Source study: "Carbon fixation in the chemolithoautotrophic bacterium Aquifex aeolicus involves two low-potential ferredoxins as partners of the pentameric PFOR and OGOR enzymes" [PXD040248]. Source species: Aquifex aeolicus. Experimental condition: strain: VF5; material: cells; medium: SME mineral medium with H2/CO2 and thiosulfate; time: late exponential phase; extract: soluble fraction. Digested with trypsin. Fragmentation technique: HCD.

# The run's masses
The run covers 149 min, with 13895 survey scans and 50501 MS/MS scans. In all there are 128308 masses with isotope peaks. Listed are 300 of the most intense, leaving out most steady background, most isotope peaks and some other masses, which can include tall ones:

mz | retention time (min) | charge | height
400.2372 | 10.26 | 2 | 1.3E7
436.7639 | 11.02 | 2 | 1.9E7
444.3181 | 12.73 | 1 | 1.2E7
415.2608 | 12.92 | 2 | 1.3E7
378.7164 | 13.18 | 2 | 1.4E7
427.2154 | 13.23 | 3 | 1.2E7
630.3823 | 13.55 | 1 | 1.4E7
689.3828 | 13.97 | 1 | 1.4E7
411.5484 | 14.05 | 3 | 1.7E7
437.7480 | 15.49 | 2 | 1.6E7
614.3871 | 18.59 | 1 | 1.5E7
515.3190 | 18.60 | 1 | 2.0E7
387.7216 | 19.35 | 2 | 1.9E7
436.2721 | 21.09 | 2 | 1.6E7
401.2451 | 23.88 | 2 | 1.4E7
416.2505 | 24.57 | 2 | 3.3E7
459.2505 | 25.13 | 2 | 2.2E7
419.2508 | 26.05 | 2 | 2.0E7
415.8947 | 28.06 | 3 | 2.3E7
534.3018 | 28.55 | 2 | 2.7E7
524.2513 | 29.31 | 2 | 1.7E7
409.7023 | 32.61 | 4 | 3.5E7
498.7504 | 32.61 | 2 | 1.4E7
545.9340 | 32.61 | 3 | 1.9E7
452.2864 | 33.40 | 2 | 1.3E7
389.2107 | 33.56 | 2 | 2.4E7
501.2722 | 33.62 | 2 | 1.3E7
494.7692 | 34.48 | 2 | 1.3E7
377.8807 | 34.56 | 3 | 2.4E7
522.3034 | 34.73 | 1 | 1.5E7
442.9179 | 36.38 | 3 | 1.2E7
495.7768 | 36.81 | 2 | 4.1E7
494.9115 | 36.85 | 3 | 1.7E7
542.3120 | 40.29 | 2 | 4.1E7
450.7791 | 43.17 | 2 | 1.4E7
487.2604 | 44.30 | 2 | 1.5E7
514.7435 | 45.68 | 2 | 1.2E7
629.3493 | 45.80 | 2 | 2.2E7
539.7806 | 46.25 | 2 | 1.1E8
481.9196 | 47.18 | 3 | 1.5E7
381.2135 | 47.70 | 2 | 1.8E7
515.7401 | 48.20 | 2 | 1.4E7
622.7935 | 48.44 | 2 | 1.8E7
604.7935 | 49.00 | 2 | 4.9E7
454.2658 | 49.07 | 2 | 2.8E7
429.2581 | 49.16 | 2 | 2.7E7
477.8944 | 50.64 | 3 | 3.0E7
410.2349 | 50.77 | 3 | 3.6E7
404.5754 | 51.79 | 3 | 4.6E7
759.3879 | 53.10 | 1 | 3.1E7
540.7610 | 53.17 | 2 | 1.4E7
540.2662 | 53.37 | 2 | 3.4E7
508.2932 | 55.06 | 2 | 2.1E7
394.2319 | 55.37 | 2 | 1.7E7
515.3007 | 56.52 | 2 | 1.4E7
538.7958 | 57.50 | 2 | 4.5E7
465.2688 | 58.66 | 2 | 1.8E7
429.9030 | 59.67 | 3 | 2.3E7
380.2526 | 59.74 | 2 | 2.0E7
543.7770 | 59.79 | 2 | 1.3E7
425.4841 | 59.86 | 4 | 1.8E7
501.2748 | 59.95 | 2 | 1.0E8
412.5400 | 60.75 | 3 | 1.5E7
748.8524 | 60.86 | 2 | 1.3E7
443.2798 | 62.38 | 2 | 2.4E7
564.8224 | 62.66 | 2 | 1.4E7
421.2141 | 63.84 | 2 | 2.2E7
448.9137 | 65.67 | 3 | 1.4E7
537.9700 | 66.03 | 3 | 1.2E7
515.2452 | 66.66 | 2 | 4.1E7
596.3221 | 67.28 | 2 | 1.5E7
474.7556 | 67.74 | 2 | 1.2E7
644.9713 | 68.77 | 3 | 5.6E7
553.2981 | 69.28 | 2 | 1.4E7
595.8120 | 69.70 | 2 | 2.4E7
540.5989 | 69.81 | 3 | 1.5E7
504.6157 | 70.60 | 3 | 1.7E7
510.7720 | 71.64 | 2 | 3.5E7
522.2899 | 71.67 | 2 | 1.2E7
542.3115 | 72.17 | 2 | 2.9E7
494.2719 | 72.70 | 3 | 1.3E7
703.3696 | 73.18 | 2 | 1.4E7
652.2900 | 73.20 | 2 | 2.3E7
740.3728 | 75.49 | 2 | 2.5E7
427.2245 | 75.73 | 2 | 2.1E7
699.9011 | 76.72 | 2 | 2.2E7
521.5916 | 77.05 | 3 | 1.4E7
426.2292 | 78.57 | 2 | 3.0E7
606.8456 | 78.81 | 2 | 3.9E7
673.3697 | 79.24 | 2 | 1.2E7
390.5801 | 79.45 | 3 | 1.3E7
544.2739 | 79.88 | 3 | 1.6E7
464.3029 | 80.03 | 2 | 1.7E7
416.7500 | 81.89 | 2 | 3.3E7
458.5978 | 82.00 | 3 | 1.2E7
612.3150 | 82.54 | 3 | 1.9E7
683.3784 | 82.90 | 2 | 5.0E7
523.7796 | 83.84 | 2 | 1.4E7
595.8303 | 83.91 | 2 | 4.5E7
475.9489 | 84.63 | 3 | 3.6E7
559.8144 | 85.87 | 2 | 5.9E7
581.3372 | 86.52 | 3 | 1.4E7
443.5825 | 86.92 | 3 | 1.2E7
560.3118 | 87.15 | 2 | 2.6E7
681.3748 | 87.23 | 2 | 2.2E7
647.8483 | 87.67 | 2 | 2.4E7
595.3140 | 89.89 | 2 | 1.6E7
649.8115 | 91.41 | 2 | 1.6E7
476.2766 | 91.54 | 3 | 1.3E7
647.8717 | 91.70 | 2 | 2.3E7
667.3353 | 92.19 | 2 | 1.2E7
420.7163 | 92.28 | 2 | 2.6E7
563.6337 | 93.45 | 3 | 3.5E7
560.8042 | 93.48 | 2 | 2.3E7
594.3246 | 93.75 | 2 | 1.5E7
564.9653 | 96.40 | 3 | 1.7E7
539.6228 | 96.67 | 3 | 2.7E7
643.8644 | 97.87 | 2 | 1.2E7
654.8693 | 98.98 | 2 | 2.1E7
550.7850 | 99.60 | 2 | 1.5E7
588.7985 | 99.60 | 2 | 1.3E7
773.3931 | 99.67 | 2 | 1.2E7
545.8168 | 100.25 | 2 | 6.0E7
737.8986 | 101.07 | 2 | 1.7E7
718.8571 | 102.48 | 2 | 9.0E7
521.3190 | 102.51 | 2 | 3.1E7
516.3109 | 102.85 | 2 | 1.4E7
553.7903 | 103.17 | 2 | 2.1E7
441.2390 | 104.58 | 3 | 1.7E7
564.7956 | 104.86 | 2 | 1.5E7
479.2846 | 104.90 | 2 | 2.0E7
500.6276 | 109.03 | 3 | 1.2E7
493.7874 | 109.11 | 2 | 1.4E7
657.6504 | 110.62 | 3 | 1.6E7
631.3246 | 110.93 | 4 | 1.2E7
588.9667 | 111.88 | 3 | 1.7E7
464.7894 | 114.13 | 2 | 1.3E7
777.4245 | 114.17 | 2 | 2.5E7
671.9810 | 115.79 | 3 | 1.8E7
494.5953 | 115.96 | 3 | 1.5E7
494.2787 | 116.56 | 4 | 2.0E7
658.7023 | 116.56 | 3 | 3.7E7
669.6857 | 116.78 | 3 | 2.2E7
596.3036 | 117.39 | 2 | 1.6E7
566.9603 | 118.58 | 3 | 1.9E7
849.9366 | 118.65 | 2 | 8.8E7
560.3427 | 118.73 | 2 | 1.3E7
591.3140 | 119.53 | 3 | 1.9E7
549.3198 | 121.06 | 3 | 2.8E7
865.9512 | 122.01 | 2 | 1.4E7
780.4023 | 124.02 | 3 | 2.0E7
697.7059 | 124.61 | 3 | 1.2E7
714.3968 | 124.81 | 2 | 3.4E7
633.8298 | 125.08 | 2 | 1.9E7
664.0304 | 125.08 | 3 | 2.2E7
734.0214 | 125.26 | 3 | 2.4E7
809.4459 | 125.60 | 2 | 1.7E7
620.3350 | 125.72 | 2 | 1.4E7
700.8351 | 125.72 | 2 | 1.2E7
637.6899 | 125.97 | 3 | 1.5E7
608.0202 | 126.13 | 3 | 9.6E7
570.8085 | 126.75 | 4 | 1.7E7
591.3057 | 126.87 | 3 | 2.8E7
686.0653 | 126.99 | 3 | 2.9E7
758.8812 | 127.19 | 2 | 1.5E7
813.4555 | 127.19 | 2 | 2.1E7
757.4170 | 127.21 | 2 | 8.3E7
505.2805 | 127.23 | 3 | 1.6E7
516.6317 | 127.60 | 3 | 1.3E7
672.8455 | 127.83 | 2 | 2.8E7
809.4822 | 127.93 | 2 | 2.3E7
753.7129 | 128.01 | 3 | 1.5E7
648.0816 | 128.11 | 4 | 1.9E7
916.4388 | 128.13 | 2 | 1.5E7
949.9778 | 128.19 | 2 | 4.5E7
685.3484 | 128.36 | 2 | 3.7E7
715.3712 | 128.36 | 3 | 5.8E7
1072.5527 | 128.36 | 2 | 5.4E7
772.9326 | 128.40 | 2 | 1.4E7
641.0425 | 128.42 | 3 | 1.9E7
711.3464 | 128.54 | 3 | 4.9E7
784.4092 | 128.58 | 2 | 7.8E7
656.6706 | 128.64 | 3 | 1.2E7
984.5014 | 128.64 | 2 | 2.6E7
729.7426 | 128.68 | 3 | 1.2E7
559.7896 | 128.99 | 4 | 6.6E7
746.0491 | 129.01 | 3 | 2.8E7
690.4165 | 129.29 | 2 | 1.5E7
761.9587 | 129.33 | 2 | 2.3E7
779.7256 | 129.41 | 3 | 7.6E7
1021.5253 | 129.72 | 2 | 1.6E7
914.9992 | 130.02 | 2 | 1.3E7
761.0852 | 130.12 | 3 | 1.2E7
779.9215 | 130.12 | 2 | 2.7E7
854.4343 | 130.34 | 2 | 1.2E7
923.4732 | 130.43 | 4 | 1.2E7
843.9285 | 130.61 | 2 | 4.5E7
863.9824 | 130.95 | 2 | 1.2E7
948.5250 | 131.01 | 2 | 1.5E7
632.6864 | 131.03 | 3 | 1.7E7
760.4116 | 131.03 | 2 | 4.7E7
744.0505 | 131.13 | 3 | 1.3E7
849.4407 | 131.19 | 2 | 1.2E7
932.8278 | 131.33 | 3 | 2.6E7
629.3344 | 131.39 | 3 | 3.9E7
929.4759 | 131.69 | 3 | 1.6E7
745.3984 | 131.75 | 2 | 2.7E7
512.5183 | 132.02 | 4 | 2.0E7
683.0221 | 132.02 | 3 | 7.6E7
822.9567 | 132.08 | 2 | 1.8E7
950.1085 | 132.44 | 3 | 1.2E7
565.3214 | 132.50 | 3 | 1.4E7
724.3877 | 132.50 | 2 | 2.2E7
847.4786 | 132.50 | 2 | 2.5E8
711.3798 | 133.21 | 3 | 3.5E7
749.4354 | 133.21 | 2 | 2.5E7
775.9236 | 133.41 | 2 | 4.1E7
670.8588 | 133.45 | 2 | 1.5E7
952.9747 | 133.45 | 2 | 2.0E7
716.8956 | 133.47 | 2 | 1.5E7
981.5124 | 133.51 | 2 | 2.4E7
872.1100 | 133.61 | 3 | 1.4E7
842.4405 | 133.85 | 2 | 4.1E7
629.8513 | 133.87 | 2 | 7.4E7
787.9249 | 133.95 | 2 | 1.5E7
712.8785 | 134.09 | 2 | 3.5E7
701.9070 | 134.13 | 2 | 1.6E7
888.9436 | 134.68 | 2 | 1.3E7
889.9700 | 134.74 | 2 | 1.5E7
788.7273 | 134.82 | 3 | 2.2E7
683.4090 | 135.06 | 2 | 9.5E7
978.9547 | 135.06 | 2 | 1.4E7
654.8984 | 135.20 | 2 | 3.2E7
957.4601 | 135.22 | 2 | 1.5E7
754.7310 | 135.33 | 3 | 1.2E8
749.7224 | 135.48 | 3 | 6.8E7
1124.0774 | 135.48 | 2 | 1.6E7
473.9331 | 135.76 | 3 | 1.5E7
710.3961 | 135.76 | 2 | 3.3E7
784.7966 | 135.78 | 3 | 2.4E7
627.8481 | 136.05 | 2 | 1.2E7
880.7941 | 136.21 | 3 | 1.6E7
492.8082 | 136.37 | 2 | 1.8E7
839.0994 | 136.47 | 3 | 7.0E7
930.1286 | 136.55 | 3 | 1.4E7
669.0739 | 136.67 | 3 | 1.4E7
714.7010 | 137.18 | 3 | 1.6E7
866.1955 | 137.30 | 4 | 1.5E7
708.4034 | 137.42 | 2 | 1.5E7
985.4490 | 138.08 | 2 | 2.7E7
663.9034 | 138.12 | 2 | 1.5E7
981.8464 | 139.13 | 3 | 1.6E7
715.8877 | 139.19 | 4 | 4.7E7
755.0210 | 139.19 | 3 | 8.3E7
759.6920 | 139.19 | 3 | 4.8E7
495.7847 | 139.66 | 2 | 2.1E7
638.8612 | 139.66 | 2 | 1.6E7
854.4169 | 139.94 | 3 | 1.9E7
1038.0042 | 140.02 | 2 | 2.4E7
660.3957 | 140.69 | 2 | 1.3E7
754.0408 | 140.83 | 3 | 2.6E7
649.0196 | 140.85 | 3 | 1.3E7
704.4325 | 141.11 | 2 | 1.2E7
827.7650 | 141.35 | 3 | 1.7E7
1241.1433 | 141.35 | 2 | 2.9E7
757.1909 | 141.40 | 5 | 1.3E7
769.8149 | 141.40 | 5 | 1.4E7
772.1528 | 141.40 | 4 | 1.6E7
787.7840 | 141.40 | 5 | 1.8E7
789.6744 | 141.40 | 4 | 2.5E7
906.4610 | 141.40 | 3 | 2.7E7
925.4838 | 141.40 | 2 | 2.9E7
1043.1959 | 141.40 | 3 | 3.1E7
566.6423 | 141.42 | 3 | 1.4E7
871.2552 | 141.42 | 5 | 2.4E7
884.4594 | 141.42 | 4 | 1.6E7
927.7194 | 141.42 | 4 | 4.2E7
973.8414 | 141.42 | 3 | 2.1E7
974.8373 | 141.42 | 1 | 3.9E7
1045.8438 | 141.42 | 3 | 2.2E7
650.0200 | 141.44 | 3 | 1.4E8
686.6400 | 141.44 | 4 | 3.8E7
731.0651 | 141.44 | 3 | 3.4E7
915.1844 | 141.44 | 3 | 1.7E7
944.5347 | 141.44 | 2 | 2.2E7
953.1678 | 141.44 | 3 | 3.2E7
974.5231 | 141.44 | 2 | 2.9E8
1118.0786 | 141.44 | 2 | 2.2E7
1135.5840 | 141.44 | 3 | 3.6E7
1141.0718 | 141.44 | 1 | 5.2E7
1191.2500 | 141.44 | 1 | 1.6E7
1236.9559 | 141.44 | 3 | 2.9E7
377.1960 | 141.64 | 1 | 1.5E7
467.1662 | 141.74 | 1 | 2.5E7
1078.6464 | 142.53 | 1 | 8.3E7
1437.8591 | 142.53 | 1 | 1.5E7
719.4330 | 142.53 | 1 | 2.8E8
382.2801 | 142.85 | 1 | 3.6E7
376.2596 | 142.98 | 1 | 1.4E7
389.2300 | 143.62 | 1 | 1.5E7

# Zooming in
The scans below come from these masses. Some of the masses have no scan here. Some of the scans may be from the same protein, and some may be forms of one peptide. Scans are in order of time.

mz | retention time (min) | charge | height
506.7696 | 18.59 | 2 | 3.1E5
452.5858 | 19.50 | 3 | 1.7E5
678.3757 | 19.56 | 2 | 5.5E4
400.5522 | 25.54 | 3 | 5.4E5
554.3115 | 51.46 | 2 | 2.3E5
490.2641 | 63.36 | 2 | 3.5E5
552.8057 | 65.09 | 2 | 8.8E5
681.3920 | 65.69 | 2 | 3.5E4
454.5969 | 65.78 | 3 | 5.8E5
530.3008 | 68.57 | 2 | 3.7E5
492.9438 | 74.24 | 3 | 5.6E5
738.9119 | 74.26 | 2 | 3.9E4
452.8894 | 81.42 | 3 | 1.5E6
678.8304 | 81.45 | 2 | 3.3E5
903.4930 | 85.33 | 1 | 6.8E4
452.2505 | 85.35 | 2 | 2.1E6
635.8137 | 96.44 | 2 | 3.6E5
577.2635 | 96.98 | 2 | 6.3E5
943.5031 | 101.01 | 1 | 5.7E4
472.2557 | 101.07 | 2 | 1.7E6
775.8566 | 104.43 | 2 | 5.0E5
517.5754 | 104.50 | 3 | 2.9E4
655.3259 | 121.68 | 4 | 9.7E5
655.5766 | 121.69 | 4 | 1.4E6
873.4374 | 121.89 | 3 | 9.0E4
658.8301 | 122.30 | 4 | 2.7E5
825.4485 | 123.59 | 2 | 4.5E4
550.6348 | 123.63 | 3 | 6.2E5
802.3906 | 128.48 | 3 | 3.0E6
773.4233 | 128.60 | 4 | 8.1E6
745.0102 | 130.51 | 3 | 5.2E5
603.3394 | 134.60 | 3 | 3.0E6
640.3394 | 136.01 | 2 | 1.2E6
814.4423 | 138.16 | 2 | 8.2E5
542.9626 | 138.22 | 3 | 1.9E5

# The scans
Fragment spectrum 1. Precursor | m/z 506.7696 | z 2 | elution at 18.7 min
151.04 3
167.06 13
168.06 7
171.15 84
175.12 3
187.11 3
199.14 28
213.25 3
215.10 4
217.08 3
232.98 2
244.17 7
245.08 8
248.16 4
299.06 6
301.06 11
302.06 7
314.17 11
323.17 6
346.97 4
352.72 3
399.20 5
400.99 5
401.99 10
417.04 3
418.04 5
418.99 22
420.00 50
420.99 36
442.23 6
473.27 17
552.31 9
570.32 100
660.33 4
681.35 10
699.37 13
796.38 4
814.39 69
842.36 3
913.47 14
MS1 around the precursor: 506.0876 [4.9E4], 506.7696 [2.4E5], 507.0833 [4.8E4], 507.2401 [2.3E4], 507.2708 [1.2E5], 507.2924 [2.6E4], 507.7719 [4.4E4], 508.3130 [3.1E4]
Best match: VVDEPPQTK
Confidence in the match: very strong, 99%
Source protein: N-acetyl-gamma-glutamyl-phosphate reductase (argC, O67724)
Explained peaks:
ion	m/z
y5	570.32
a2	171.15
y7	814.39
b2	199.14
y4	473.27
y8	913.47
y6	699.37
b3	314.17
y6-H2O	681.35
y5-H2O	552.31
int DE	245.08
int PPQ	323.17
y2	248.16
y7-H2O	796.38
int VD	215.10
int DE-CO	217.08
int VD-CO	187.11

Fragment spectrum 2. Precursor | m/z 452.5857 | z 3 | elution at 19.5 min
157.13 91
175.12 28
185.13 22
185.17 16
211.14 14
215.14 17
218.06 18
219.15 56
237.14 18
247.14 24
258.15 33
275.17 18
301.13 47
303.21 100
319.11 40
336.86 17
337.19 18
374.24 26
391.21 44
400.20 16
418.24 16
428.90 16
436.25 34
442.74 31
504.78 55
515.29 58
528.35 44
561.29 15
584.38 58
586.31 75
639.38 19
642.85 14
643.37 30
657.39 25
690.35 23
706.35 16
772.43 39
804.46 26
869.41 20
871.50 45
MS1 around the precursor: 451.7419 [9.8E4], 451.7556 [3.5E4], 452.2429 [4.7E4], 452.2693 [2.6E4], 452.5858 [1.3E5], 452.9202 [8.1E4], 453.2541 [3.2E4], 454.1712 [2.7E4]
Best match: ALYHVEKPDKR
Confidence in the match: very strong, 99%
Source protein: Valine--tRNA ligase (valS, O67411)
Explained peaks:
ion	m/z
y2	303.21
a2	157.13
y9^2	586.31
y4	515.29
y8^2	504.78
int YH	301.13
y7	871.50
y9^3	391.21
y6	772.43
y7^2	436.25
y4^2	258.15
y1	175.12
b2	185.13
int HV	237.14
y8^3 M+1	337.19
y8^3	336.86
y10^3	428.90
y3	418.24
int YHV	400.20
y10^2	642.85

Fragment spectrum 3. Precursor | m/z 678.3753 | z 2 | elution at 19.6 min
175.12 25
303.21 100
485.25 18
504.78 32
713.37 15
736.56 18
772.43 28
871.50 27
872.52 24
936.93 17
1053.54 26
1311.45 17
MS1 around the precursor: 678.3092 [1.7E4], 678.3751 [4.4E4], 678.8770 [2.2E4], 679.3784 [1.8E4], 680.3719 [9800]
Same neutral mass as scan 2, in a different charge state and at about the same time. Shared peaks include that scan's y1, y2, y6, y7 and y8^2.
Best match: ALYHVEKPDKR
Confidence in the match: very strong, 99%
Source protein: Valine--tRNA ligase (valS, O67411)
Explained peaks:
ion	m/z
y2	303.21
y8^2	504.78
y6	772.43
y7	871.50
b9	1053.54
y1	175.12
b4	485.25
b6	713.37

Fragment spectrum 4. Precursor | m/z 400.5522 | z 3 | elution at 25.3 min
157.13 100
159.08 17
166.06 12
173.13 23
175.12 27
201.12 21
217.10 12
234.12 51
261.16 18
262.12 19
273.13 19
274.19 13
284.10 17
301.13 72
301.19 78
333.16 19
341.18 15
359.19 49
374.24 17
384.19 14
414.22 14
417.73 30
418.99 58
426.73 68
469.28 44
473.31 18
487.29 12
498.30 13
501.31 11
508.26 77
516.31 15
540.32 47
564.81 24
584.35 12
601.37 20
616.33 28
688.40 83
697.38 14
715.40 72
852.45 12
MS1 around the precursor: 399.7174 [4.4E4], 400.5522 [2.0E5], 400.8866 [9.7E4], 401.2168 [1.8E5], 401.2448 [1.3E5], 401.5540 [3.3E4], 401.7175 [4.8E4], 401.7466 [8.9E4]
Against scan 2, the neutral mass is about 156.10 Da lighter. Moved by the same mass, divided by the ion's charge: that scan's y4 to 359.19 (y3 here), y6 to 616.33 (y5 here), y7 to 715.40 (y6 here), y8^2 to 426.73 (y7^2 here), y9^2 to 508.26 (y8^2 here).
Best match: ALYHVEKPDK
Confidence in the match: very strong, 99%
Source protein: Valine--tRNA ligase (valS, O67411)
Explained peaks:
ion	m/z
a2	157.13
y8^2	508.26
int YH	301.13
y6	715.40
y7^2	426.73
b4-H2O^2	234.12
y3	359.19
y4-H2O	469.28
y7-H2O^2	417.73
y5	616.33
y9^2	564.81
int YH-CO	273.13
y3-H2O	341.18
int LYH	414.22
y4	487.29
y7	852.45

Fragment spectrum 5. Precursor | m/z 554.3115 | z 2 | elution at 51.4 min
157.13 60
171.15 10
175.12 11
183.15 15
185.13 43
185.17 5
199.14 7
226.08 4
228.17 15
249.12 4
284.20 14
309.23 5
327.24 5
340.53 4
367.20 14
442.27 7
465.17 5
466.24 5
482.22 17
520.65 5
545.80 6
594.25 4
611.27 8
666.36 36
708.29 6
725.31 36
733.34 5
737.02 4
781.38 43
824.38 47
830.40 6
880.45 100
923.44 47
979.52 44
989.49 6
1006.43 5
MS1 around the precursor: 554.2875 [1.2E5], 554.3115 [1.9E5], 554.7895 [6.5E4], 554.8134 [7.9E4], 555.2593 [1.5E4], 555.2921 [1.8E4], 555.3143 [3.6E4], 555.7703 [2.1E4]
Best match: KVVDLSGAYR
Confidence in the match: very strong, 99%
Source protein: N-acetyl-gamma-glutamyl-phosphate reductase (argC, O67724)
Explained peaks:
ion	m/z
y8	880.45
y9	979.52
y7	781.38
y6	666.36
b2	228.17
y1	175.12
int VV-CO	171.15
int VV	199.14
b4	442.27
precursor-NH3^2	545.80
b3-H2O	309.23
b3	327.24
y4	466.24
Probable second peptide in the scan: AIVVNEDGYK (2+, m/z 554.29): b2 185.13, b3 284.20, y3 367.20, y4 482.22, y5 611.27, y6 725.31, y7 824.38, y8 923.44

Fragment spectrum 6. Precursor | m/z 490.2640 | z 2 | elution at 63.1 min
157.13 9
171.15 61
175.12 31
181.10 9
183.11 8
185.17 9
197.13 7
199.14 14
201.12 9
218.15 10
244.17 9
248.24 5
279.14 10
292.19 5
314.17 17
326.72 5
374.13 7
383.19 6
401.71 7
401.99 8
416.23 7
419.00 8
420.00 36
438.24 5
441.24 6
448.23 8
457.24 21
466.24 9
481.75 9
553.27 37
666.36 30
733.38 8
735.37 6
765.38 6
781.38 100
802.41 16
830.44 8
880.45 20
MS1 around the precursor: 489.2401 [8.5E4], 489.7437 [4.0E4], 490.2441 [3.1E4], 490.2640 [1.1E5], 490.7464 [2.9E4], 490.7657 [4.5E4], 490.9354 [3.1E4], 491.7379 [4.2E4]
Compared with scan 5, this peptide measures about 128.10 Da lighter. Recurring here: that scan's y1, y4, y6, y7 and y8. Shifted by that mass: scan 5's b3 to 199.14 (b2 here), b4 to 314.17 (b3 here).
Best match: VVDLSGAYR
Confidence in the match: very strong, 99%
Source protein: N-acetyl-gamma-glutamyl-phosphate reductase (argC, O67724)
Explained peaks:
ion	m/z
y7	781.38
a2	171.15
y5	553.27
y1	175.12
y6	666.36
y8	880.45
b3	314.17
b2	199.14
precursor-NH3^2	481.75
int LS	201.12
y4	466.24
y4-H2O	448.23
int LS-H2O	183.11

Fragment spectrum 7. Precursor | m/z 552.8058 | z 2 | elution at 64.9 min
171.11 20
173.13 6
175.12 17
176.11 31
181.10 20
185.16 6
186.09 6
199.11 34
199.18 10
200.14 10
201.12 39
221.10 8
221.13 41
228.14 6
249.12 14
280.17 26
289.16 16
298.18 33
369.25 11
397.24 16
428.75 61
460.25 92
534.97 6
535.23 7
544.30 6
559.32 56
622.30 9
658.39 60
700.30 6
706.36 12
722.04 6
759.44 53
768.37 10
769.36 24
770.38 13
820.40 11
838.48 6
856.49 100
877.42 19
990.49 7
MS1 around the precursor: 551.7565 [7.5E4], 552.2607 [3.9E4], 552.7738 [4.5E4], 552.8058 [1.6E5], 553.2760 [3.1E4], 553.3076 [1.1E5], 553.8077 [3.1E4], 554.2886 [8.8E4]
Best match: FTPTVVPTSR
Confidence in the match: very strong, 99%
Source protein: N-acetyl-gamma-glutamyl-phosphate reductase (argC, O67724)
Explained peaks:
ion	m/z
y8	856.49
y4	460.25
y8^2	428.75
y6	658.39
y5	559.32
y7	759.44
a2	221.13
int TV	201.12
int TP	199.11
int PTV	298.18
y5^2	280.17
int TP-CO	171.11
int TP-H2O	181.10
y1	175.12
int PTVV	397.24
b2	249.12
int TV-CO	173.13
precursor-NH3^2	544.30
y8-H2O	838.48

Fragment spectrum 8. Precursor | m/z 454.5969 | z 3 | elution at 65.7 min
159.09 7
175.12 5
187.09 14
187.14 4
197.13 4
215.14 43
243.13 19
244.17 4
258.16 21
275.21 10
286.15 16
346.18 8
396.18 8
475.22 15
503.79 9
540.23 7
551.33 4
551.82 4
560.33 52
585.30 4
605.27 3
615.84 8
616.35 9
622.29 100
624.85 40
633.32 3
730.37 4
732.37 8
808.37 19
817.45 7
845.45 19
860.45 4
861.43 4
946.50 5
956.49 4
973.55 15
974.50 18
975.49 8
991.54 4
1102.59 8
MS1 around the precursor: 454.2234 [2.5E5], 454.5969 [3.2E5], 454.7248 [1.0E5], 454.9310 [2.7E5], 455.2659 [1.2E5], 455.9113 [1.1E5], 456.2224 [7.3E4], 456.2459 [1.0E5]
Best match: LELGREEFLKK
Confidence in the match: strong, 85%
Other candidates: something unlisted (very weak, 15%)
Source protein: Valine--tRNA ligase (valS, O67411)
Explained peaks:
ion	m/z
y9^2	560.33
a2	215.14
y10^2	624.85
b2	243.13
b8	974.50
y2	275.21
y8^2	503.79
y10-H2O^2 M+1	616.35
y10-H2O^2	615.84
a8	946.50
y9-NH3^2	551.82
b5-H2O	551.33

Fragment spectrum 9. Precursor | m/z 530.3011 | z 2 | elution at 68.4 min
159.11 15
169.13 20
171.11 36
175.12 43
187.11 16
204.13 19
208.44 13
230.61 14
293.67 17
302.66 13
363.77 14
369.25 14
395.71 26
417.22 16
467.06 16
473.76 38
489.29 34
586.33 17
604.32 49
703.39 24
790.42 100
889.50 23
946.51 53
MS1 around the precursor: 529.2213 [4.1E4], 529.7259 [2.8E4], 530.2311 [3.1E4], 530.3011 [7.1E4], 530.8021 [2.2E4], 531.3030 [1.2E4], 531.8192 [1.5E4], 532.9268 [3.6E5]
Best match: LGVSVDWKR
Confidence in the match: very strong, 99%
Source protein: Valine--tRNA ligase (valS, O67411)
Explained peaks:
ion	m/z
y6	790.42
y8	946.51
y4	604.32
y1	175.12
y8^2	473.76
b2	171.11
y3	489.29
y6^2	395.71
y5	703.39
y7	889.50
int VS	187.11
int VS-CO	159.11
y4^2	302.66

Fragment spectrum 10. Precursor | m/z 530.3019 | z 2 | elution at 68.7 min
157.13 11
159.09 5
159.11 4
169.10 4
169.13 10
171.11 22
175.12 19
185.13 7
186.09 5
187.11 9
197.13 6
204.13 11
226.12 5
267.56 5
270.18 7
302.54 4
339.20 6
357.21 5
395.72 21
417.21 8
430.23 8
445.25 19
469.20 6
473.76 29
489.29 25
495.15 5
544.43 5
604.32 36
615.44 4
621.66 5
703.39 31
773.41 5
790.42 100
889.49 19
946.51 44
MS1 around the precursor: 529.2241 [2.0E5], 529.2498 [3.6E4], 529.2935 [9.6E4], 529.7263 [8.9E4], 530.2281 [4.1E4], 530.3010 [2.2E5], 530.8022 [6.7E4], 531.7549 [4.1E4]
The same precursor as scan 9 and at about the same time. Recurring here: scan 9's y3, y4, y5, y6, y6^2, y7, y8 and y8^2.
Best match: LGVSVDWKR
Confidence in the match: very strong, 99%
Source protein: Valine--tRNA ligase (valS, O67411)
Explained peaks:
ion	m/z
y6	790.42
y8	946.51
y4	604.32
y5	703.39
y8^2	473.76
y3	489.29
b2	171.11
y6^2	395.72
y7	889.49
y1	175.12
y7^2	445.25
int VS	187.11
b3	270.18
b4-H2O	339.20
b4	357.21
immonium W	159.09
int VS-CO	159.11
int VS-H2O	169.10

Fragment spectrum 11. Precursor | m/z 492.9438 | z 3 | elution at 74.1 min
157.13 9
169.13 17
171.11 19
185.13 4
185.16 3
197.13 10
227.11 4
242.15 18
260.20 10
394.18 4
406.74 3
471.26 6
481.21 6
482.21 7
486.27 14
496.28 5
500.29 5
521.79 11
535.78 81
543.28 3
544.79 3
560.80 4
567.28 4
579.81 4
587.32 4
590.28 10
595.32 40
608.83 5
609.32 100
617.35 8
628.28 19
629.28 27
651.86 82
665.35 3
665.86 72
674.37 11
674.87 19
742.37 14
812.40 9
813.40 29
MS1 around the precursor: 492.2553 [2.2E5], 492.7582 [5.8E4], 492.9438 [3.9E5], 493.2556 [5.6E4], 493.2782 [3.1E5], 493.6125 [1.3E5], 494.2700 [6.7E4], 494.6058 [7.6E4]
Best match: SRLELGREEFLK
Confidence in the match: very strong, 99%
Source protein: Valine--tRNA ligase (valS, O67411)
Explained peaks:
ion	m/z
b10^2	609.32
b9^2	535.78
b11^2	665.86
b4	486.27
y2	260.20
y10^2	617.35
b8^2	471.26
y8^2	496.28
y10-NH3^2	608.83
b2-NH3	227.11
y9^2	560.80
b7^2	406.74
y5	665.35
Probable second peptide in the scan: GIAIFSC(+57.02)SK (2+, m/z 491.75): b2 171.11, b3 242.15, y3 394.18, y4 481.21, y5 628.28, y7 812.40

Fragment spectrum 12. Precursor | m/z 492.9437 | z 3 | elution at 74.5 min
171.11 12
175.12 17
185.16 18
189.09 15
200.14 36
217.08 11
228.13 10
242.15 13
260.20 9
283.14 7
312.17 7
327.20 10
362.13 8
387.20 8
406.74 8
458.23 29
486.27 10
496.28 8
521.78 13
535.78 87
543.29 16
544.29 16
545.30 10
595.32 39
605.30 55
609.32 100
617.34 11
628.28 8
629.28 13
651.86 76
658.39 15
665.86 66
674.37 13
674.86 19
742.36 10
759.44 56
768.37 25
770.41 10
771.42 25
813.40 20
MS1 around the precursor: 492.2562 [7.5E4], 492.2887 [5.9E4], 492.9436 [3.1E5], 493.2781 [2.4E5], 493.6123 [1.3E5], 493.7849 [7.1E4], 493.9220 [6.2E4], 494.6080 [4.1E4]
The same precursor as scan 11 and at about the same time. The peaks in common include that scan's b4, b7^2, b9^2, b10^2, b11^2, y2, y8^2 and y10^2.
Best match: SRLELGREEFLK
Confidence in the match: very strong, 99%
Source protein: Valine--tRNA ligase (valS, O67411)
Explained peaks:
ion	m/z
b10^2	609.32
b9^2	535.78
b11^2	665.86
y10^2	617.34
b4	486.27
y2	260.20
y8^2	496.28
b7^2	406.74

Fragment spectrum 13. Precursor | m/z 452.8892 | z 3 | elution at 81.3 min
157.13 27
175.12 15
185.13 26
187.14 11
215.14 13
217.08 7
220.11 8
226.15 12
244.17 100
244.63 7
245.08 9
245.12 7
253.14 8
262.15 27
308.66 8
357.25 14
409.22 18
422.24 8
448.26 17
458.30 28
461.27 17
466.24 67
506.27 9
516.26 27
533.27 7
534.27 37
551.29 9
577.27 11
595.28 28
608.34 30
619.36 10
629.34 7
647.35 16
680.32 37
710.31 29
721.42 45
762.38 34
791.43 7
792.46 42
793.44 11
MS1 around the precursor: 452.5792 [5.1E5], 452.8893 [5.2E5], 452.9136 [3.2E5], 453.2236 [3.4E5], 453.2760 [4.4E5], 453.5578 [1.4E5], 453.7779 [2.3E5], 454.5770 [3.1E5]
Best match: ERFTLDEGFSR
Confidence in the match: very strong, 99%
Source protein: Valine--tRNA ligase (valS, O67411)
Explained peaks:
ion	m/z
y4	466.24
b4	534.27
b6	762.38
y6	710.31
y5	595.28
y2	262.15
b4-H2O	516.26
y3	409.22
b5	647.35
y1	175.12
y5-H2O	577.27
a5	619.36
a4	506.27
y2-NH3	245.12
b5-H2O	629.34

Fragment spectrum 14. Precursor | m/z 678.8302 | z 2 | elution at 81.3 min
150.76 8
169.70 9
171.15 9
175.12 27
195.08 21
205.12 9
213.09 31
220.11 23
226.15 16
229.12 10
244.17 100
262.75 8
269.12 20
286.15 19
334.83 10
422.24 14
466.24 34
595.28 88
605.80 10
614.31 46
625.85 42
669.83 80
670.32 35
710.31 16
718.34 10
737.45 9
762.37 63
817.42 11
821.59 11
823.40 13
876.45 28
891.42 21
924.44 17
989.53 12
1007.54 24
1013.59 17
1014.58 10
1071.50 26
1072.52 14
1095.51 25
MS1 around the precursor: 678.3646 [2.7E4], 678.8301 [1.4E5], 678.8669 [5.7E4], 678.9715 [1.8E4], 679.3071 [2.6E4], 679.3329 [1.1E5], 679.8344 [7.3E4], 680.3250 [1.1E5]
Same neutral mass as scan 13, in a different charge state and at about the same time. Recurring here: that scan's b6, y1, y4, y5 and y6.
Best match: ERFTLDEGFSR
Confidence in the match: very strong, 99%
Source protein: Valine--tRNA ligase (valS, O67411)
Explained peaks:
ion	m/z
y5	595.28
precursor-H2O^2	669.83
b6	762.37
y10^2	614.31
precursor-NH3^2	670.32
y4	466.24
y1	175.12
y9	1071.50
b9	1095.51
b7	891.42
b2-NH3	269.12
b2	286.15
y8	924.44
y6	710.31
y7	823.40
y10-NH3^2	605.80
int LD	229.12

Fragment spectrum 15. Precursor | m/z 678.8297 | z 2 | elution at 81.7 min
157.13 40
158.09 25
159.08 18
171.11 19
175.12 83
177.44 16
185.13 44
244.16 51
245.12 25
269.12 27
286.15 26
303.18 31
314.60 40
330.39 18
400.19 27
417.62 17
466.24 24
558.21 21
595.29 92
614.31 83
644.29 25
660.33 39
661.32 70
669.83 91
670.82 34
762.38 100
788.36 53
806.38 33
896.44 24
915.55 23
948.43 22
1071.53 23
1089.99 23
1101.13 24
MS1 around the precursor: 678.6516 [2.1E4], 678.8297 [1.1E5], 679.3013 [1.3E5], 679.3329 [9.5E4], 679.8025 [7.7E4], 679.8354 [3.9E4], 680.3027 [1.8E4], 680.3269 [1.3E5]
The same neutral mass as scan 13, in a different charge state and at about the same time. Shared peaks include scan 13's b6, y1, y4 and y5.
Best match: ERFTLDEGFSR
Confidence in the match: very strong, 99%
Source protein: Valine--tRNA ligase (valS, O67411)
Explained peaks:
ion	m/z
b6	762.38
y5	595.29
precursor-H2O^2	669.83
y1	175.12
y10^2	614.31
y7-NH3	806.38
b2-NH3	269.12
b2	286.15
y1-NH3	158.09
y2-NH3	245.12
y4	466.24
y9	1071.53
b8	948.43

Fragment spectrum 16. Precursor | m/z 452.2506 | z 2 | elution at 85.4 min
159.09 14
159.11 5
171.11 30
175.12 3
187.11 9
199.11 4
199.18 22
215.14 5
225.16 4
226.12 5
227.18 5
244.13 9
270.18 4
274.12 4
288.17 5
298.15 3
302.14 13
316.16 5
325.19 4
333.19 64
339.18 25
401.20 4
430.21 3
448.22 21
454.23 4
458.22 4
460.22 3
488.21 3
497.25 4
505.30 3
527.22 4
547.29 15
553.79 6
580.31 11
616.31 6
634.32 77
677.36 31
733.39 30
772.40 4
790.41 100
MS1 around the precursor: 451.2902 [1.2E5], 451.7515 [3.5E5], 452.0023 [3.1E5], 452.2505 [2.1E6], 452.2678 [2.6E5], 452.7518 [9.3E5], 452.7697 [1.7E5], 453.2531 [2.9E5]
Against scan 9, this peptide measures about 156.10 Da lighter. The peaks in common include scan 9's b2. Shifted by that mass: scan 9's y3 to 333.19 (y2 here), y4 to 448.22 (y3 here), y5 to 547.29 (y4 here), y6 to 634.32 (y5 here), y7 to 733.39 (y6 here).
Best match: LGVSVDWK
Confidence in the match: very strong, 99%
Source protein: Valine--tRNA ligase (valS, O67411)
Explained peaks:
ion	m/z
y7	790.41
y5	634.32
y2	333.19
b2	171.11
y6	733.39
y3	448.22
y4	547.29
immonium W	159.09
int SVD	302.14
int GVS	244.13
int VS	187.11
y5-H2O	616.31
int VS-CO	159.11
y2-NH3	316.16
int GVS-H2O	226.12
b3	270.18
y7-H2O	772.40
int VSVD	401.20
y3-H2O	430.21
int SVDW	488.21

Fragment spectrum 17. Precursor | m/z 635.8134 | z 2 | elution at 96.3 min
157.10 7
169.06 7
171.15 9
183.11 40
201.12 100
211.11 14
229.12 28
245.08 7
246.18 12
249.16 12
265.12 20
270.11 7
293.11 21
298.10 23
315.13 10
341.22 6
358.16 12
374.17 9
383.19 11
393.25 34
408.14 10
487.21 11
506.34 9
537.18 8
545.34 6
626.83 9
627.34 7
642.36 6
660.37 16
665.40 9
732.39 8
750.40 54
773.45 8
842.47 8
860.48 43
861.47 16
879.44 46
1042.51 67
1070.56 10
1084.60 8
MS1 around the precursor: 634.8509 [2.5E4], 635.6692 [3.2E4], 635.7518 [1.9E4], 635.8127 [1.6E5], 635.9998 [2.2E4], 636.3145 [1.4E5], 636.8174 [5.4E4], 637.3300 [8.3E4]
Best match: EVYEDEIFVK
Confidence in the match: very strong, 99%
Source protein: N-acetyl-gamma-glutamyl-phosphate reductase (argC, O67724)
Explained peaks:
ion	m/z
a2	201.12
y8	1042.51
y6	750.40
y7	879.44
y3	393.25
b2	229.12
int YE	293.11
int YE-CO	265.12
b2-H2O	211.11
int DEI	358.16
y2	246.18
int YED	408.14
b3-H2O	374.17
y4	506.34
y6-H2O	732.39
int YEDE	537.18
int ED	245.08

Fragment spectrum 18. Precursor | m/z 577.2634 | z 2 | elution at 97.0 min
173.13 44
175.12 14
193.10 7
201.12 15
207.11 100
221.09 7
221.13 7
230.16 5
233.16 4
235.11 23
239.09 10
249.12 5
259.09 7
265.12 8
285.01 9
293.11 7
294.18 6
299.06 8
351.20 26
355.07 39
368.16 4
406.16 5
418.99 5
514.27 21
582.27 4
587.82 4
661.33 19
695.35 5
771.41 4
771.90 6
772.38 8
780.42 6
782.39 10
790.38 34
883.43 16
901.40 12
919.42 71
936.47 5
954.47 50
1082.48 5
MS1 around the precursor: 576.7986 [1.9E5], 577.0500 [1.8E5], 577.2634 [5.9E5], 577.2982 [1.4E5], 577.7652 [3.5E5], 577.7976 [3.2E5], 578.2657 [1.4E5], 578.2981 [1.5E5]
Best match: AYEEFYGFK
Confidence in the match: very strong, 99%
Source protein: N-acetyl-gamma-glutamyl-phosphate reductase (argC, O67724)
Explained peaks:
ion	m/z
a2	207.11
y7	919.42
y6	790.38
y3	351.20
b2	235.11
y4	514.27
y5	661.33
int YE-CO	265.12
int YE	293.11
int YG	221.09
int YG-CO	193.10
int EE	259.09
y2	294.18
y8	1082.48
int EEF	406.16
y4-NH3^2	249.12
int FYG	368.16
Probable second peptide in the scan: TVATSIEMFR (2+, m/z 577.80): y1 175.12, b2 201.12, y4 582.27, y5 695.35, y6 782.39, y7 883.43, y8 954.47

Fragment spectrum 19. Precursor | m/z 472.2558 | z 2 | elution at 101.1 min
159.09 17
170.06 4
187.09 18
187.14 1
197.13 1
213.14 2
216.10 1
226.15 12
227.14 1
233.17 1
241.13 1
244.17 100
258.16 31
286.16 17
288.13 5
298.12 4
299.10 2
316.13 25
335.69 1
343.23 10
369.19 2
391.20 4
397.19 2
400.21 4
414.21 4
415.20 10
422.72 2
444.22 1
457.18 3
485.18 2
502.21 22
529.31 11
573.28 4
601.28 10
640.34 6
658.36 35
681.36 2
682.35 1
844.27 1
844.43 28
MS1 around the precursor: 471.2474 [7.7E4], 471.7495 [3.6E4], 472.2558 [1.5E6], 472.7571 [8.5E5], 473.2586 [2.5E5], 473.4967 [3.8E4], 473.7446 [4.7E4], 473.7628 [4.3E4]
Best match: VWEWVPK
Confidence in the match: very strong, 99%
Source protein: Valine--tRNA ligase (valS, O67411)
Explained peaks:
ion	m/z
y2	244.17
y5	658.36
a2	258.16
y6	844.43
int WE	316.13
int WEW	502.21
immonium W	159.09
b2	286.16
y2-H2O	226.15
y4	529.31
b3	415.20
y3	343.23
b4	601.28
y5-H2O	640.34
int WE-CO	288.13
a4	573.28
y6-NH3^2	414.21
y6^2	422.72
b3-H2O	397.19
int VP	197.13
y2-NH3	227.14

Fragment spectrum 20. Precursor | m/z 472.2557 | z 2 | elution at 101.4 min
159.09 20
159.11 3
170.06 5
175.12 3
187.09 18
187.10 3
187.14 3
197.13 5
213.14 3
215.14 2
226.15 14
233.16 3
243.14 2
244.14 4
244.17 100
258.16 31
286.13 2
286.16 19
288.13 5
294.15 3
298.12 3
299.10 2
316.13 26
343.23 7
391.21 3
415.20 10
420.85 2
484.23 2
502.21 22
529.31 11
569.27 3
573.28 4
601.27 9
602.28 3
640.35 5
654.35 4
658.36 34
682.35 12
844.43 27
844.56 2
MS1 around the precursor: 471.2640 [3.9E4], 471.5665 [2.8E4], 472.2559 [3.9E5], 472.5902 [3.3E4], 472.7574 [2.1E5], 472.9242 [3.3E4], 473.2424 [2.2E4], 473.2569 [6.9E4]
The same precursor as scan 19 and at about the same time. Recurring here: that scan's b2, b3, b4, y2, y3, y4, y5 and y6.
Best match: VWEWVPK
Confidence in the match: very strong, 99%
Source protein: Valine--tRNA ligase (valS, O67411)
Explained peaks:
ion	m/z
y2	244.17
y5	658.36
a2	258.16
y6	844.43
int WE	316.13
int WEW	502.21
immonium W	159.09
b2	286.16
y2-H2O	226.15
y4	529.31
b3	415.20
b4	601.27
y3	343.23
int WE-CO	288.13
y5-H2O	640.35
int VP	197.13
a4	573.28
int WE-H2O	298.12

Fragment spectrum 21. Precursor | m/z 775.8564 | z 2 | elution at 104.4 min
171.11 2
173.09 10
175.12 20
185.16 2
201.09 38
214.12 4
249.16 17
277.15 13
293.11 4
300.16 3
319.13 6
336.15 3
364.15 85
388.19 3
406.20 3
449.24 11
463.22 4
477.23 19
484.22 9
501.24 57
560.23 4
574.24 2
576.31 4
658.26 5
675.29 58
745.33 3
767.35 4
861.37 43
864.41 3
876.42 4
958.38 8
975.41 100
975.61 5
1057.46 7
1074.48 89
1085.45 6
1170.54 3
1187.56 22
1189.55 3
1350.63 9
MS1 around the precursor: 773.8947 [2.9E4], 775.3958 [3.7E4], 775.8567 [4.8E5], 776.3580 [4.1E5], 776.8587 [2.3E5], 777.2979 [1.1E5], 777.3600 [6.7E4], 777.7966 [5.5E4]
Best match: AEYIVNWC(+71.04)PNDR
Confidence in the match: strong, 90%
Source protein: Valine--tRNA ligase (valS, O67411)
Explained peaks:
ion	m/z
y7	975.41
y8	1074.48
b3	364.15
y5	675.29
y4	501.24
y6	861.37
b2	201.09
y9	1187.56
y1	175.12
b4	477.23
int YI-CO	249.16
int YI	277.15
a4	449.24
a2	173.09
y4-NH3	484.22
y10	1350.63
y7-NH3	958.38
y8-NH3	1057.46
y5-NH3	658.26
int EY	293.11
b7	876.42
b5	576.31
int VN	214.12
a3	336.15
y9-NH3	1170.54
int VNWC(+71.04)	574.24

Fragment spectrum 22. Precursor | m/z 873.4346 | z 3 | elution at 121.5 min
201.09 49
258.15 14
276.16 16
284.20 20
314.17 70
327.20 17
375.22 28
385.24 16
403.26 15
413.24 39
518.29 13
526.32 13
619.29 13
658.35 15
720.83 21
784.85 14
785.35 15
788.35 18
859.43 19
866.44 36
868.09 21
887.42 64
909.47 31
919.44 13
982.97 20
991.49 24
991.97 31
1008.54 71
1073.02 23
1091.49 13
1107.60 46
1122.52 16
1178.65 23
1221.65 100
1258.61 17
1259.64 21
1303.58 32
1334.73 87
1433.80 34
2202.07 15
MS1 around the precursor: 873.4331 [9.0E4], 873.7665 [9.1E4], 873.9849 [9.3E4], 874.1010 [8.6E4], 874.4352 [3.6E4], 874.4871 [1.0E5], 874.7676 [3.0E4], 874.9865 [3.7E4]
Best match: GREC(+57.02)VWVPGFDHAGIATQYVVEK
Confidence in the match: strong, 90%
Source protein: Valine--tRNA ligase (valS, O67411)
Explained peaks:
ion	m/z
b7	887.42
y10	1107.60
y16^2	866.44
b11	1303.58
y3	375.22
b18^2	991.49
b19^2	1073.02
y11	1178.65
b12^2	720.83
b18-NH3^2	982.97
a7	859.43
b6	788.35
b20^2	1122.52
y2	276.16
y12^2	658.35
b14^2 M+1	785.35
y2-H2O	258.15
b14^2	784.85
Probable second peptide in the scan: EAIVINVVYDIDKQK (2+, m/z 873.98): b2 201.09, b3 314.17, b4 413.24, y4 518.29, b5 526.32, y7 909.47, y8 1008.54, y10 1221.65, y11 1334.73, y12 1433.80

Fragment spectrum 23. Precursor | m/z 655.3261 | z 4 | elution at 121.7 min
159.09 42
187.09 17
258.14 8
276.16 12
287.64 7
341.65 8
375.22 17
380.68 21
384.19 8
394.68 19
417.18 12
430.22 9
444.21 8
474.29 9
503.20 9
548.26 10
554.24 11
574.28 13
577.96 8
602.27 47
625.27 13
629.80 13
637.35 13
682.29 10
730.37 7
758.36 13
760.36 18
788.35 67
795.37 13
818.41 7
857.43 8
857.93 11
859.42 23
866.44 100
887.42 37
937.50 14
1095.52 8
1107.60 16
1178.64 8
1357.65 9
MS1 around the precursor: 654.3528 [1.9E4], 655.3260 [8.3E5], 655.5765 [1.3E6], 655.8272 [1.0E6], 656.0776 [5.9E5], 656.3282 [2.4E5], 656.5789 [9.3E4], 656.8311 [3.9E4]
Same neutral mass as scan 22, at another charge and at about the same time. Shared peaks include scan 22's b6, b7, y2, y3, y10, y11 and y16^2.
Best match: GREC(+57.02)VWVPGFDHAGIATQYVVEK
Confidence in the match: very strong, 99%
Source protein: Valine--tRNA ligase (valS, O67411)
Explained peaks:
ion	m/z
y16^2	866.44
b6	788.35
b5	602.27
immonium W	159.09
b7	887.42
a7	859.42
b6^2	394.68
a6	760.36
y3	375.22
y10	1107.60
y8	937.50
a5	574.28
y5	637.35
int PGFDHA	625.27
y2	276.16
int PGFD	417.18
int PGFDH	554.24
y16-NH3^2	857.93
y4	474.29
b4	503.20
y16^3	577.96
b7^2	444.21
y2-H2O	258.14
y11	1178.64
y16-H2O^2	857.43

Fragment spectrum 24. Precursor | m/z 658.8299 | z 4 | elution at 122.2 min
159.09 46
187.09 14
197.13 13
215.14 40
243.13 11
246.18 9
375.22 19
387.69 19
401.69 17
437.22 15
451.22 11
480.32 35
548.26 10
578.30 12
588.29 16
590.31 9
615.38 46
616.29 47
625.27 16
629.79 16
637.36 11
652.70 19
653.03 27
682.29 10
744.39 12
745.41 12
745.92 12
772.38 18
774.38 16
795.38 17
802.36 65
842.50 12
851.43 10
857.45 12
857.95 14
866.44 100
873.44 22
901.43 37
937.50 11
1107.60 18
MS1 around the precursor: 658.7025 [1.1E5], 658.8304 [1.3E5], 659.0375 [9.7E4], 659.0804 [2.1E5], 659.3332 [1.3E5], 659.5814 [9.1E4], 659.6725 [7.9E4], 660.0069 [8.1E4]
Best match: GRE(+14.02)C(+57.02)VWVPGFDHAGIATQYVVEK
Confidence in the match: very weak, 25%
Other candidates: GR(+14.02)EC(+57.02)VWVPGFDHAGIATQYVVEK (very weak, 15%); something unlisted (weak, 60%)
Source protein: Valine--tRNA ligase (valS, O67411), if the peptide is right
Explained peaks for the first candidate:
ion	m/z
y16^2	866.44
b6	802.36
b5	616.29
immonium W	159.09
b7	901.43
a7	873.44
y3	375.22
y10	1107.60
b6^2	401.69
a5	588.29
int PGFDHA	625.27
y16-H2O^2 M+1	857.95
int VP	197.13
y16-H2O^2	857.45
y8	937.50
y5	637.36
b7^2	451.22

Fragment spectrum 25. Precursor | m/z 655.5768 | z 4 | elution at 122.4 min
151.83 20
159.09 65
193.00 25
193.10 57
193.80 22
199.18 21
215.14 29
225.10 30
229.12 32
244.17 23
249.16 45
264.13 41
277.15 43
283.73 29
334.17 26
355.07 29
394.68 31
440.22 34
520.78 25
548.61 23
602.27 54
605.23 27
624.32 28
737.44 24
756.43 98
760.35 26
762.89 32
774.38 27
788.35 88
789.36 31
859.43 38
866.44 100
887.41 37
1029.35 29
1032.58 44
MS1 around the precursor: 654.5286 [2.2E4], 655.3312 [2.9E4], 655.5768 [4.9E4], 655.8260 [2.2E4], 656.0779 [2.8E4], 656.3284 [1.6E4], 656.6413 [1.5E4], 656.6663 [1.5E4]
Best match: GREC(+57.02)VWVPGFDHAGIATQYVVEK picked at isotope +1
Confidence in the match: weak, 60%
Other candidates: something unlisted (weak, 40%)
Source protein: Valine--tRNA ligase (valS, O67411), if the peptide is right
Explained peaks:
ion	m/z
y16^2	866.44
b6	788.35
immonium W	159.09
b5	602.27
b7	887.41
b6^2	394.68
a6	760.35

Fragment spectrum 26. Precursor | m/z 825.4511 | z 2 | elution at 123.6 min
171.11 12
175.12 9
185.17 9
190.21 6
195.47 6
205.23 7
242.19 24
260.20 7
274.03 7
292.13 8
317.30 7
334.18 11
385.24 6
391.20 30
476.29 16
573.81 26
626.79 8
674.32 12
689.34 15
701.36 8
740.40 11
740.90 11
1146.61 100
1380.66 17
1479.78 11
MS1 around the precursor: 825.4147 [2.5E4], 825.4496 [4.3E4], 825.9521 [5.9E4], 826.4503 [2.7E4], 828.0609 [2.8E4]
Best match: AVYGLPEVFREEIK
Confidence in the match: strong, 90%
Source protein: N-acetyl-gamma-glutamyl-phosphate reductase (argC, O67724)
Explained peaks:
ion	m/z
y9	1146.61
b4	391.20
y9^2	573.81
y2-H2O	242.19
b2	171.11
y12^2 M+1	740.90
b3	334.18
y12^2	740.40
y12	1479.78
y2	260.20

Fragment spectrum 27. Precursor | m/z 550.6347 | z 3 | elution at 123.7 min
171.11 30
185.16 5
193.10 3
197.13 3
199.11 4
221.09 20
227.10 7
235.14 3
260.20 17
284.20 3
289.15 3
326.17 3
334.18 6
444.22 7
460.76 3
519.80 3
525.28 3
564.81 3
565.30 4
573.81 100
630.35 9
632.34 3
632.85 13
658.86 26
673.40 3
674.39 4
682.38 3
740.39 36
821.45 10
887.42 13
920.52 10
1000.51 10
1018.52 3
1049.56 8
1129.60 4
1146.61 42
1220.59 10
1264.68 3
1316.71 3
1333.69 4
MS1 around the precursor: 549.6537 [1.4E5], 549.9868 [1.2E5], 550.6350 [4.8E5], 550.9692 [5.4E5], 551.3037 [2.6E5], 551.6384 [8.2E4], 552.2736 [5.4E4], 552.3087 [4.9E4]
The same neutral mass as scan 26, at another charge and at about the same time. Shared peaks include scan 26's b2, b3, y2, y9, y9^2 and y12^2.
Best match: AVYGLPEVFREEIK
Confidence in the match: very strong, 99%
Source protein: N-acetyl-gamma-glutamyl-phosphate reductase (argC, O67724)
Explained peaks:
ion	m/z
y9^2	573.81
y9	1146.61
y12^2	740.39
b2	171.11
y11^2	658.86
int YG	221.09
y2	260.20
y7	920.52
y6	821.45
y10^2	630.35
y8	1049.56
int PE	227.10
b3	334.18
int PE-CO	199.11
y9-NH3^2	565.30
y5	674.39
int PEV	326.17
y7^2	460.76
y9-H2O^2	564.81
y8^2	525.28
y11	1316.71
int YG-CO	193.10

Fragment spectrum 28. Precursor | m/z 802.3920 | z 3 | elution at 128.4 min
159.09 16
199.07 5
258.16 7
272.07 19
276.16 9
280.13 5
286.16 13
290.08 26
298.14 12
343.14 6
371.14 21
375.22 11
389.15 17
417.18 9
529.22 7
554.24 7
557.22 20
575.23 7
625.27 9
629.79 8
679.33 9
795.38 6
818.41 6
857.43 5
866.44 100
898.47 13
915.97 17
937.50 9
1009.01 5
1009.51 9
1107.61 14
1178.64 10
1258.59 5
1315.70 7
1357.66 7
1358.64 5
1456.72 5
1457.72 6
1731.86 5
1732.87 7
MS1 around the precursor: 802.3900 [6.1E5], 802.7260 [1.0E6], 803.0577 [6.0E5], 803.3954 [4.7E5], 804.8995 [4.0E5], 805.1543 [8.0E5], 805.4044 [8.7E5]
Relative to scan 23, the neutral mass is about 213.12 Da lighter. The peaks in common include that scan's y2, y3, y8, y10, y11 and y16^2. Moved by the same mass: that scan's b4 to 290.08 (b2 here), b5 to 389.15 (b3 here), b6 to 575.23 (b4 here).
Best match: EC(+57.02)VWVPGFDHAGIATQYVVEK
Confidence in the match: very strong, 99%
Source protein: Valine--tRNA ligase (valS, O67411)
Explained peaks:
ion	m/z
y16^2	866.44
b2	290.08
b3-H2O	371.14
b4-H2O	557.22
b2-H2O	272.07
b3	389.15
y17^2	915.97
immonium W	159.09
y10	1107.61
int VW	286.16
y3	375.22
y11	1178.64
int PGFDHA	625.27
int PGFD	417.18
y2	276.16
y18^2 M+1	1009.51
y8	937.50
b4	575.23
int PGFDH	554.24
int VW-CO	258.16
y12	1315.70
y16 M+1	1732.87
y16-H2O^2	857.43
y18^2	1009.01
y16	1731.86

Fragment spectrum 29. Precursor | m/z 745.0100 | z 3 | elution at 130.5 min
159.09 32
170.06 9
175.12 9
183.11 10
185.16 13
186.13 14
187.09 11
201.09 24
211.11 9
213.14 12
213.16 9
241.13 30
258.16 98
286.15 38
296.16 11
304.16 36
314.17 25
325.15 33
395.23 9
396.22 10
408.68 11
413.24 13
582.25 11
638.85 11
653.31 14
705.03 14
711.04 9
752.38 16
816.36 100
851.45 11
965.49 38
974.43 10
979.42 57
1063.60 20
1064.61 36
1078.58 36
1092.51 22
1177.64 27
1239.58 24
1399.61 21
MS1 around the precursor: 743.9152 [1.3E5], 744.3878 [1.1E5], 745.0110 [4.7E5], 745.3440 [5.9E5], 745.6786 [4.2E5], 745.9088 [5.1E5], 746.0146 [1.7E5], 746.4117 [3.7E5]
Best match: WVLGTNYC(+57.02)FIYPHYDER
Confidence in the match: very strong, 99%
Source protein: N-acetyl-gamma-glutamyl-phosphate reductase (argC, O67724)
Explained peaks:
ion	m/z
y6	816.36
a2	258.16
y7	979.42
b2	286.15
y2	304.16
immonium W	159.09
y9	1239.58
y8	1092.51
y10	1399.61
int VL-CO	185.16
y4	582.25
y6^2	408.68
y15^2	974.43
int VL	213.16
y1	175.12
Probable second peptide in the scan: EAIVINVVYDIDK (2+, m/z 745.91): b2 201.09, b3 314.17, b4 413.24, y5 653.31, y6 752.38, y7 851.45, y8 965.49, y9 1078.58, y10 1177.64

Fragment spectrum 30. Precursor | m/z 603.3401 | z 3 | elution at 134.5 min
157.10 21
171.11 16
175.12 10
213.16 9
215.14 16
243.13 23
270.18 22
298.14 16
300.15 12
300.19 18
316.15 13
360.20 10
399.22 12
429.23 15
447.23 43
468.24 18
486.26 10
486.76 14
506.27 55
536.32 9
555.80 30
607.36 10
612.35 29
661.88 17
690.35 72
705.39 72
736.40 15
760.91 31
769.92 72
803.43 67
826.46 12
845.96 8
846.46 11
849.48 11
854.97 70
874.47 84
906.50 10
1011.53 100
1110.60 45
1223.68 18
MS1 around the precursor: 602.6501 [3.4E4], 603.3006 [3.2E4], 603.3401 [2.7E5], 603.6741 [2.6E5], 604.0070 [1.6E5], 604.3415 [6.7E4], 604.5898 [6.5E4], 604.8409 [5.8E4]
Best match: VGIESVIVHALSGVSGAGR
Confidence in the match: very strong, 99%
Source protein: N-acetyl-gamma-glutamyl-phosphate reductase (argC, O67724)
Explained peaks:
ion	m/z
y11	1011.53
y10	874.47
y15^2	705.39
y16^2	769.92
y8	690.35
y18^2	854.97
y9	803.43
y11^2	506.27
y12	1110.60
y5	447.23
y16-H2O^2	760.91
y12^2	555.80
y13^2	612.35
int IE	243.13
b3	270.18
b2	157.10
y13	1223.68
int SVI	300.19
y14^2	661.88
int IE-CO	215.14
int GI	171.11
int ESV-H2O	298.14
int IESV	429.23
int ESV	316.15
y17^2	826.46
b4	399.22
int GIE	300.15
y18-NH3^2	846.46
y4	360.20
b5	486.26
y1	175.12
int VI	213.16
y18-H2O^2	845.96

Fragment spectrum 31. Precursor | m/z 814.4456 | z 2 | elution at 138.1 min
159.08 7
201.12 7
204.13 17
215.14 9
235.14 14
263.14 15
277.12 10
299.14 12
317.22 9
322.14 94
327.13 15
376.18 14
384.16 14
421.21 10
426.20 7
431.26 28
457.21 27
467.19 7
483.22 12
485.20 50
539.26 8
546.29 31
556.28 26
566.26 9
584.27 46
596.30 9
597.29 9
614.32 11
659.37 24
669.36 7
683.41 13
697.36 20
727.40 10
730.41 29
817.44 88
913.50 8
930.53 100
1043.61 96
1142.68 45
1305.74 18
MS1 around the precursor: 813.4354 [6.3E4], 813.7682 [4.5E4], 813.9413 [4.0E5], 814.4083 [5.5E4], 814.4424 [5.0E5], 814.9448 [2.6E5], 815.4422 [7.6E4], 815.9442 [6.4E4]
Best match: TGYYVIISAIDNLGK picked at isotope +1
Confidence in the match: very strong, 99%
Source protein: N-acetyl-gamma-glutamyl-phosphate reductase (argC, O67724)
Explained peaks:
ion	m/z
y9	930.53
y10	1043.61
b3	322.14
y8	817.44
b4	485.20
b5	584.27
y11	1142.68
y5	546.29
y7	730.41
y4	431.26
a4	457.21
a5	556.28
y6	659.37
b6	697.36
y12	1305.74
y2	204.13
int YV	263.14
int YY	327.13
int YV-CO	235.14
int GYY	384.16
int GYYV	483.22
int YY-CO	299.14
b5-H2O	566.26
y3	317.22
y9-NH3	913.50
int IS	201.12
b4-H2O	467.19
int YYV	426.20
b2	159.08
a6	669.36

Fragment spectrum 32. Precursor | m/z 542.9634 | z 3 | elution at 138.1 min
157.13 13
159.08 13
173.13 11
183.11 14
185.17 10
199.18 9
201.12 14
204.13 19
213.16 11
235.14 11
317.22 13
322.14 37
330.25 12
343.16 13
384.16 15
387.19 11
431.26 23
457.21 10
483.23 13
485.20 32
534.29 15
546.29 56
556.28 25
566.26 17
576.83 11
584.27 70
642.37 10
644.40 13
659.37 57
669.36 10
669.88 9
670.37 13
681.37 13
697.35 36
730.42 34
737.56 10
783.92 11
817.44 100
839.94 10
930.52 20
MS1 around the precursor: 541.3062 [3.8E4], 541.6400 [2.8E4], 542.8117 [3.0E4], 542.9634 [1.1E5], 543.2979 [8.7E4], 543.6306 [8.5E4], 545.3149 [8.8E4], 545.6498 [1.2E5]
Best match: TGYYVIISAIDNLGK
Confidence in the match: very strong, 99%
Source protein: N-acetyl-gamma-glutamyl-phosphate reductase (argC, O67724)
Explained peaks:
ion	m/z
y8	817.44
b5	584.27
y6	659.37
y5	546.29
b3	322.14
b6	697.35
y7	730.42
b4	485.20
a5	556.28
y4	431.26
y9	930.52
y2	204.13
b5-H2O	566.26
int GYY	384.16
int IS	201.12
int IS-H2O	183.11
int GYYV	483.23
int IDN	343.16
y3	317.22
b2	159.08
int SAID	387.19
int IS-CO	173.13
int VI	213.16
int VI-CO	185.17
a4	457.21
a6	669.36

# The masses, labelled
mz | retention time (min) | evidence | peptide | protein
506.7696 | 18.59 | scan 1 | VVDEPPQTK | argC
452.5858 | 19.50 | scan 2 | ALYHVEKPDKR | valS
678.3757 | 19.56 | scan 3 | ALYHVEKPDKR | valS
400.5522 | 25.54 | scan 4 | ALYHVEKPDK | valS
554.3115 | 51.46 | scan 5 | KVVDLSGAYR | argC
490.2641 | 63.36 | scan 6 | VVDLSGAYR | argC
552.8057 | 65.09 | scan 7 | FTPTVVPTSR | argC
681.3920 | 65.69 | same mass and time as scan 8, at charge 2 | LELGREEFLKK | valS
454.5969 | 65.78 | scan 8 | LELGREEFLKK | valS
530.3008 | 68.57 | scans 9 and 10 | LGVSVDWKR | valS
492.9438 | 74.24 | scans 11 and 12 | SRLELGREEFLK | valS
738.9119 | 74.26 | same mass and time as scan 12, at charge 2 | SRLELGREEFLK | valS
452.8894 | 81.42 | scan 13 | ERFTLDEGFSR | valS
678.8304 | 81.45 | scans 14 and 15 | ERFTLDEGFSR | valS
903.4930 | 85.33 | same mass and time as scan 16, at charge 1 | LGVSVDWK | valS
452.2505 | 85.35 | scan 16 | LGVSVDWK | valS
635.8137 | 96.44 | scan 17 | EVYEDEIFVK | argC
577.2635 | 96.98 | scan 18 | AYEEFYGFK | argC
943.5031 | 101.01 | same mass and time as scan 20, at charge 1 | VWEWVPK | valS
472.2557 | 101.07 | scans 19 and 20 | VWEWVPK | valS
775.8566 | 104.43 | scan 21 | AEYIVNWC(+71.04)PNDR | valS
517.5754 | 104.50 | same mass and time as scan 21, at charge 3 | AEYIVNWC(+71.04)PNDR | valS
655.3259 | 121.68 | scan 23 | GREC(+57.02)VWVPGFDHAGIATQYVVEK | valS
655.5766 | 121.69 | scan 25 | GREC(+57.02)VWVPGFDHAGIATQYVVEK picked at isotope +1 (uncertain) | valS, if the peptide is right
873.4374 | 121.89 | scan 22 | GREC(+57.02)VWVPGFDHAGIATQYVVEK | valS
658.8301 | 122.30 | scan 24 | GRE(+14.02)C(+57.02)VWVPGFDHAGIATQYVVEK (only a guess) | valS, if the peptide is right
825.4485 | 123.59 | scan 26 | AVYGLPEVFREEIK | argC
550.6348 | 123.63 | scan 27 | AVYGLPEVFREEIK | argC
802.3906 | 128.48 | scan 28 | EC(+57.02)VWVPGFDHAGIATQYVVEK | valS
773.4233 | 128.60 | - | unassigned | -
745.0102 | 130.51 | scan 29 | WVLGTNYC(+57.02)FIYPHYDER | argC
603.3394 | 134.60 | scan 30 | VGIESVIVHALSGVSGAGR | argC
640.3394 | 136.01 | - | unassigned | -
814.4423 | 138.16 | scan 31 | TGYYVIISAIDNLGK picked at isotope +1 | argC
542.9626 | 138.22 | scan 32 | TGYYVIISAIDNLGK | argC

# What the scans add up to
- Scans 1, 5, 6, 7, 17, 18, 26, 27, 29, 30, 31 and 32: 10 peptides of N-acetyl-gamma-glutamyl-phosphate reductase (argC, O67724). These scans cover residues 95-104, 110-118, 128-141, 168-186, 231-240 and 261-311 of its 340 residues.
- Scans 2, 3, 4, 8, 9, 10, 11, 12, 13, 14, 15, 16, 19, 20, 21, 22, 23 and 28: 11 peptides of Valine--tRNA ligase (valS, O67411). These scans cover residues 23-33, 71-93, 101-120, 132-151 and 169-180 of its 1165 residues. Scans 24 and 25 may belong here too.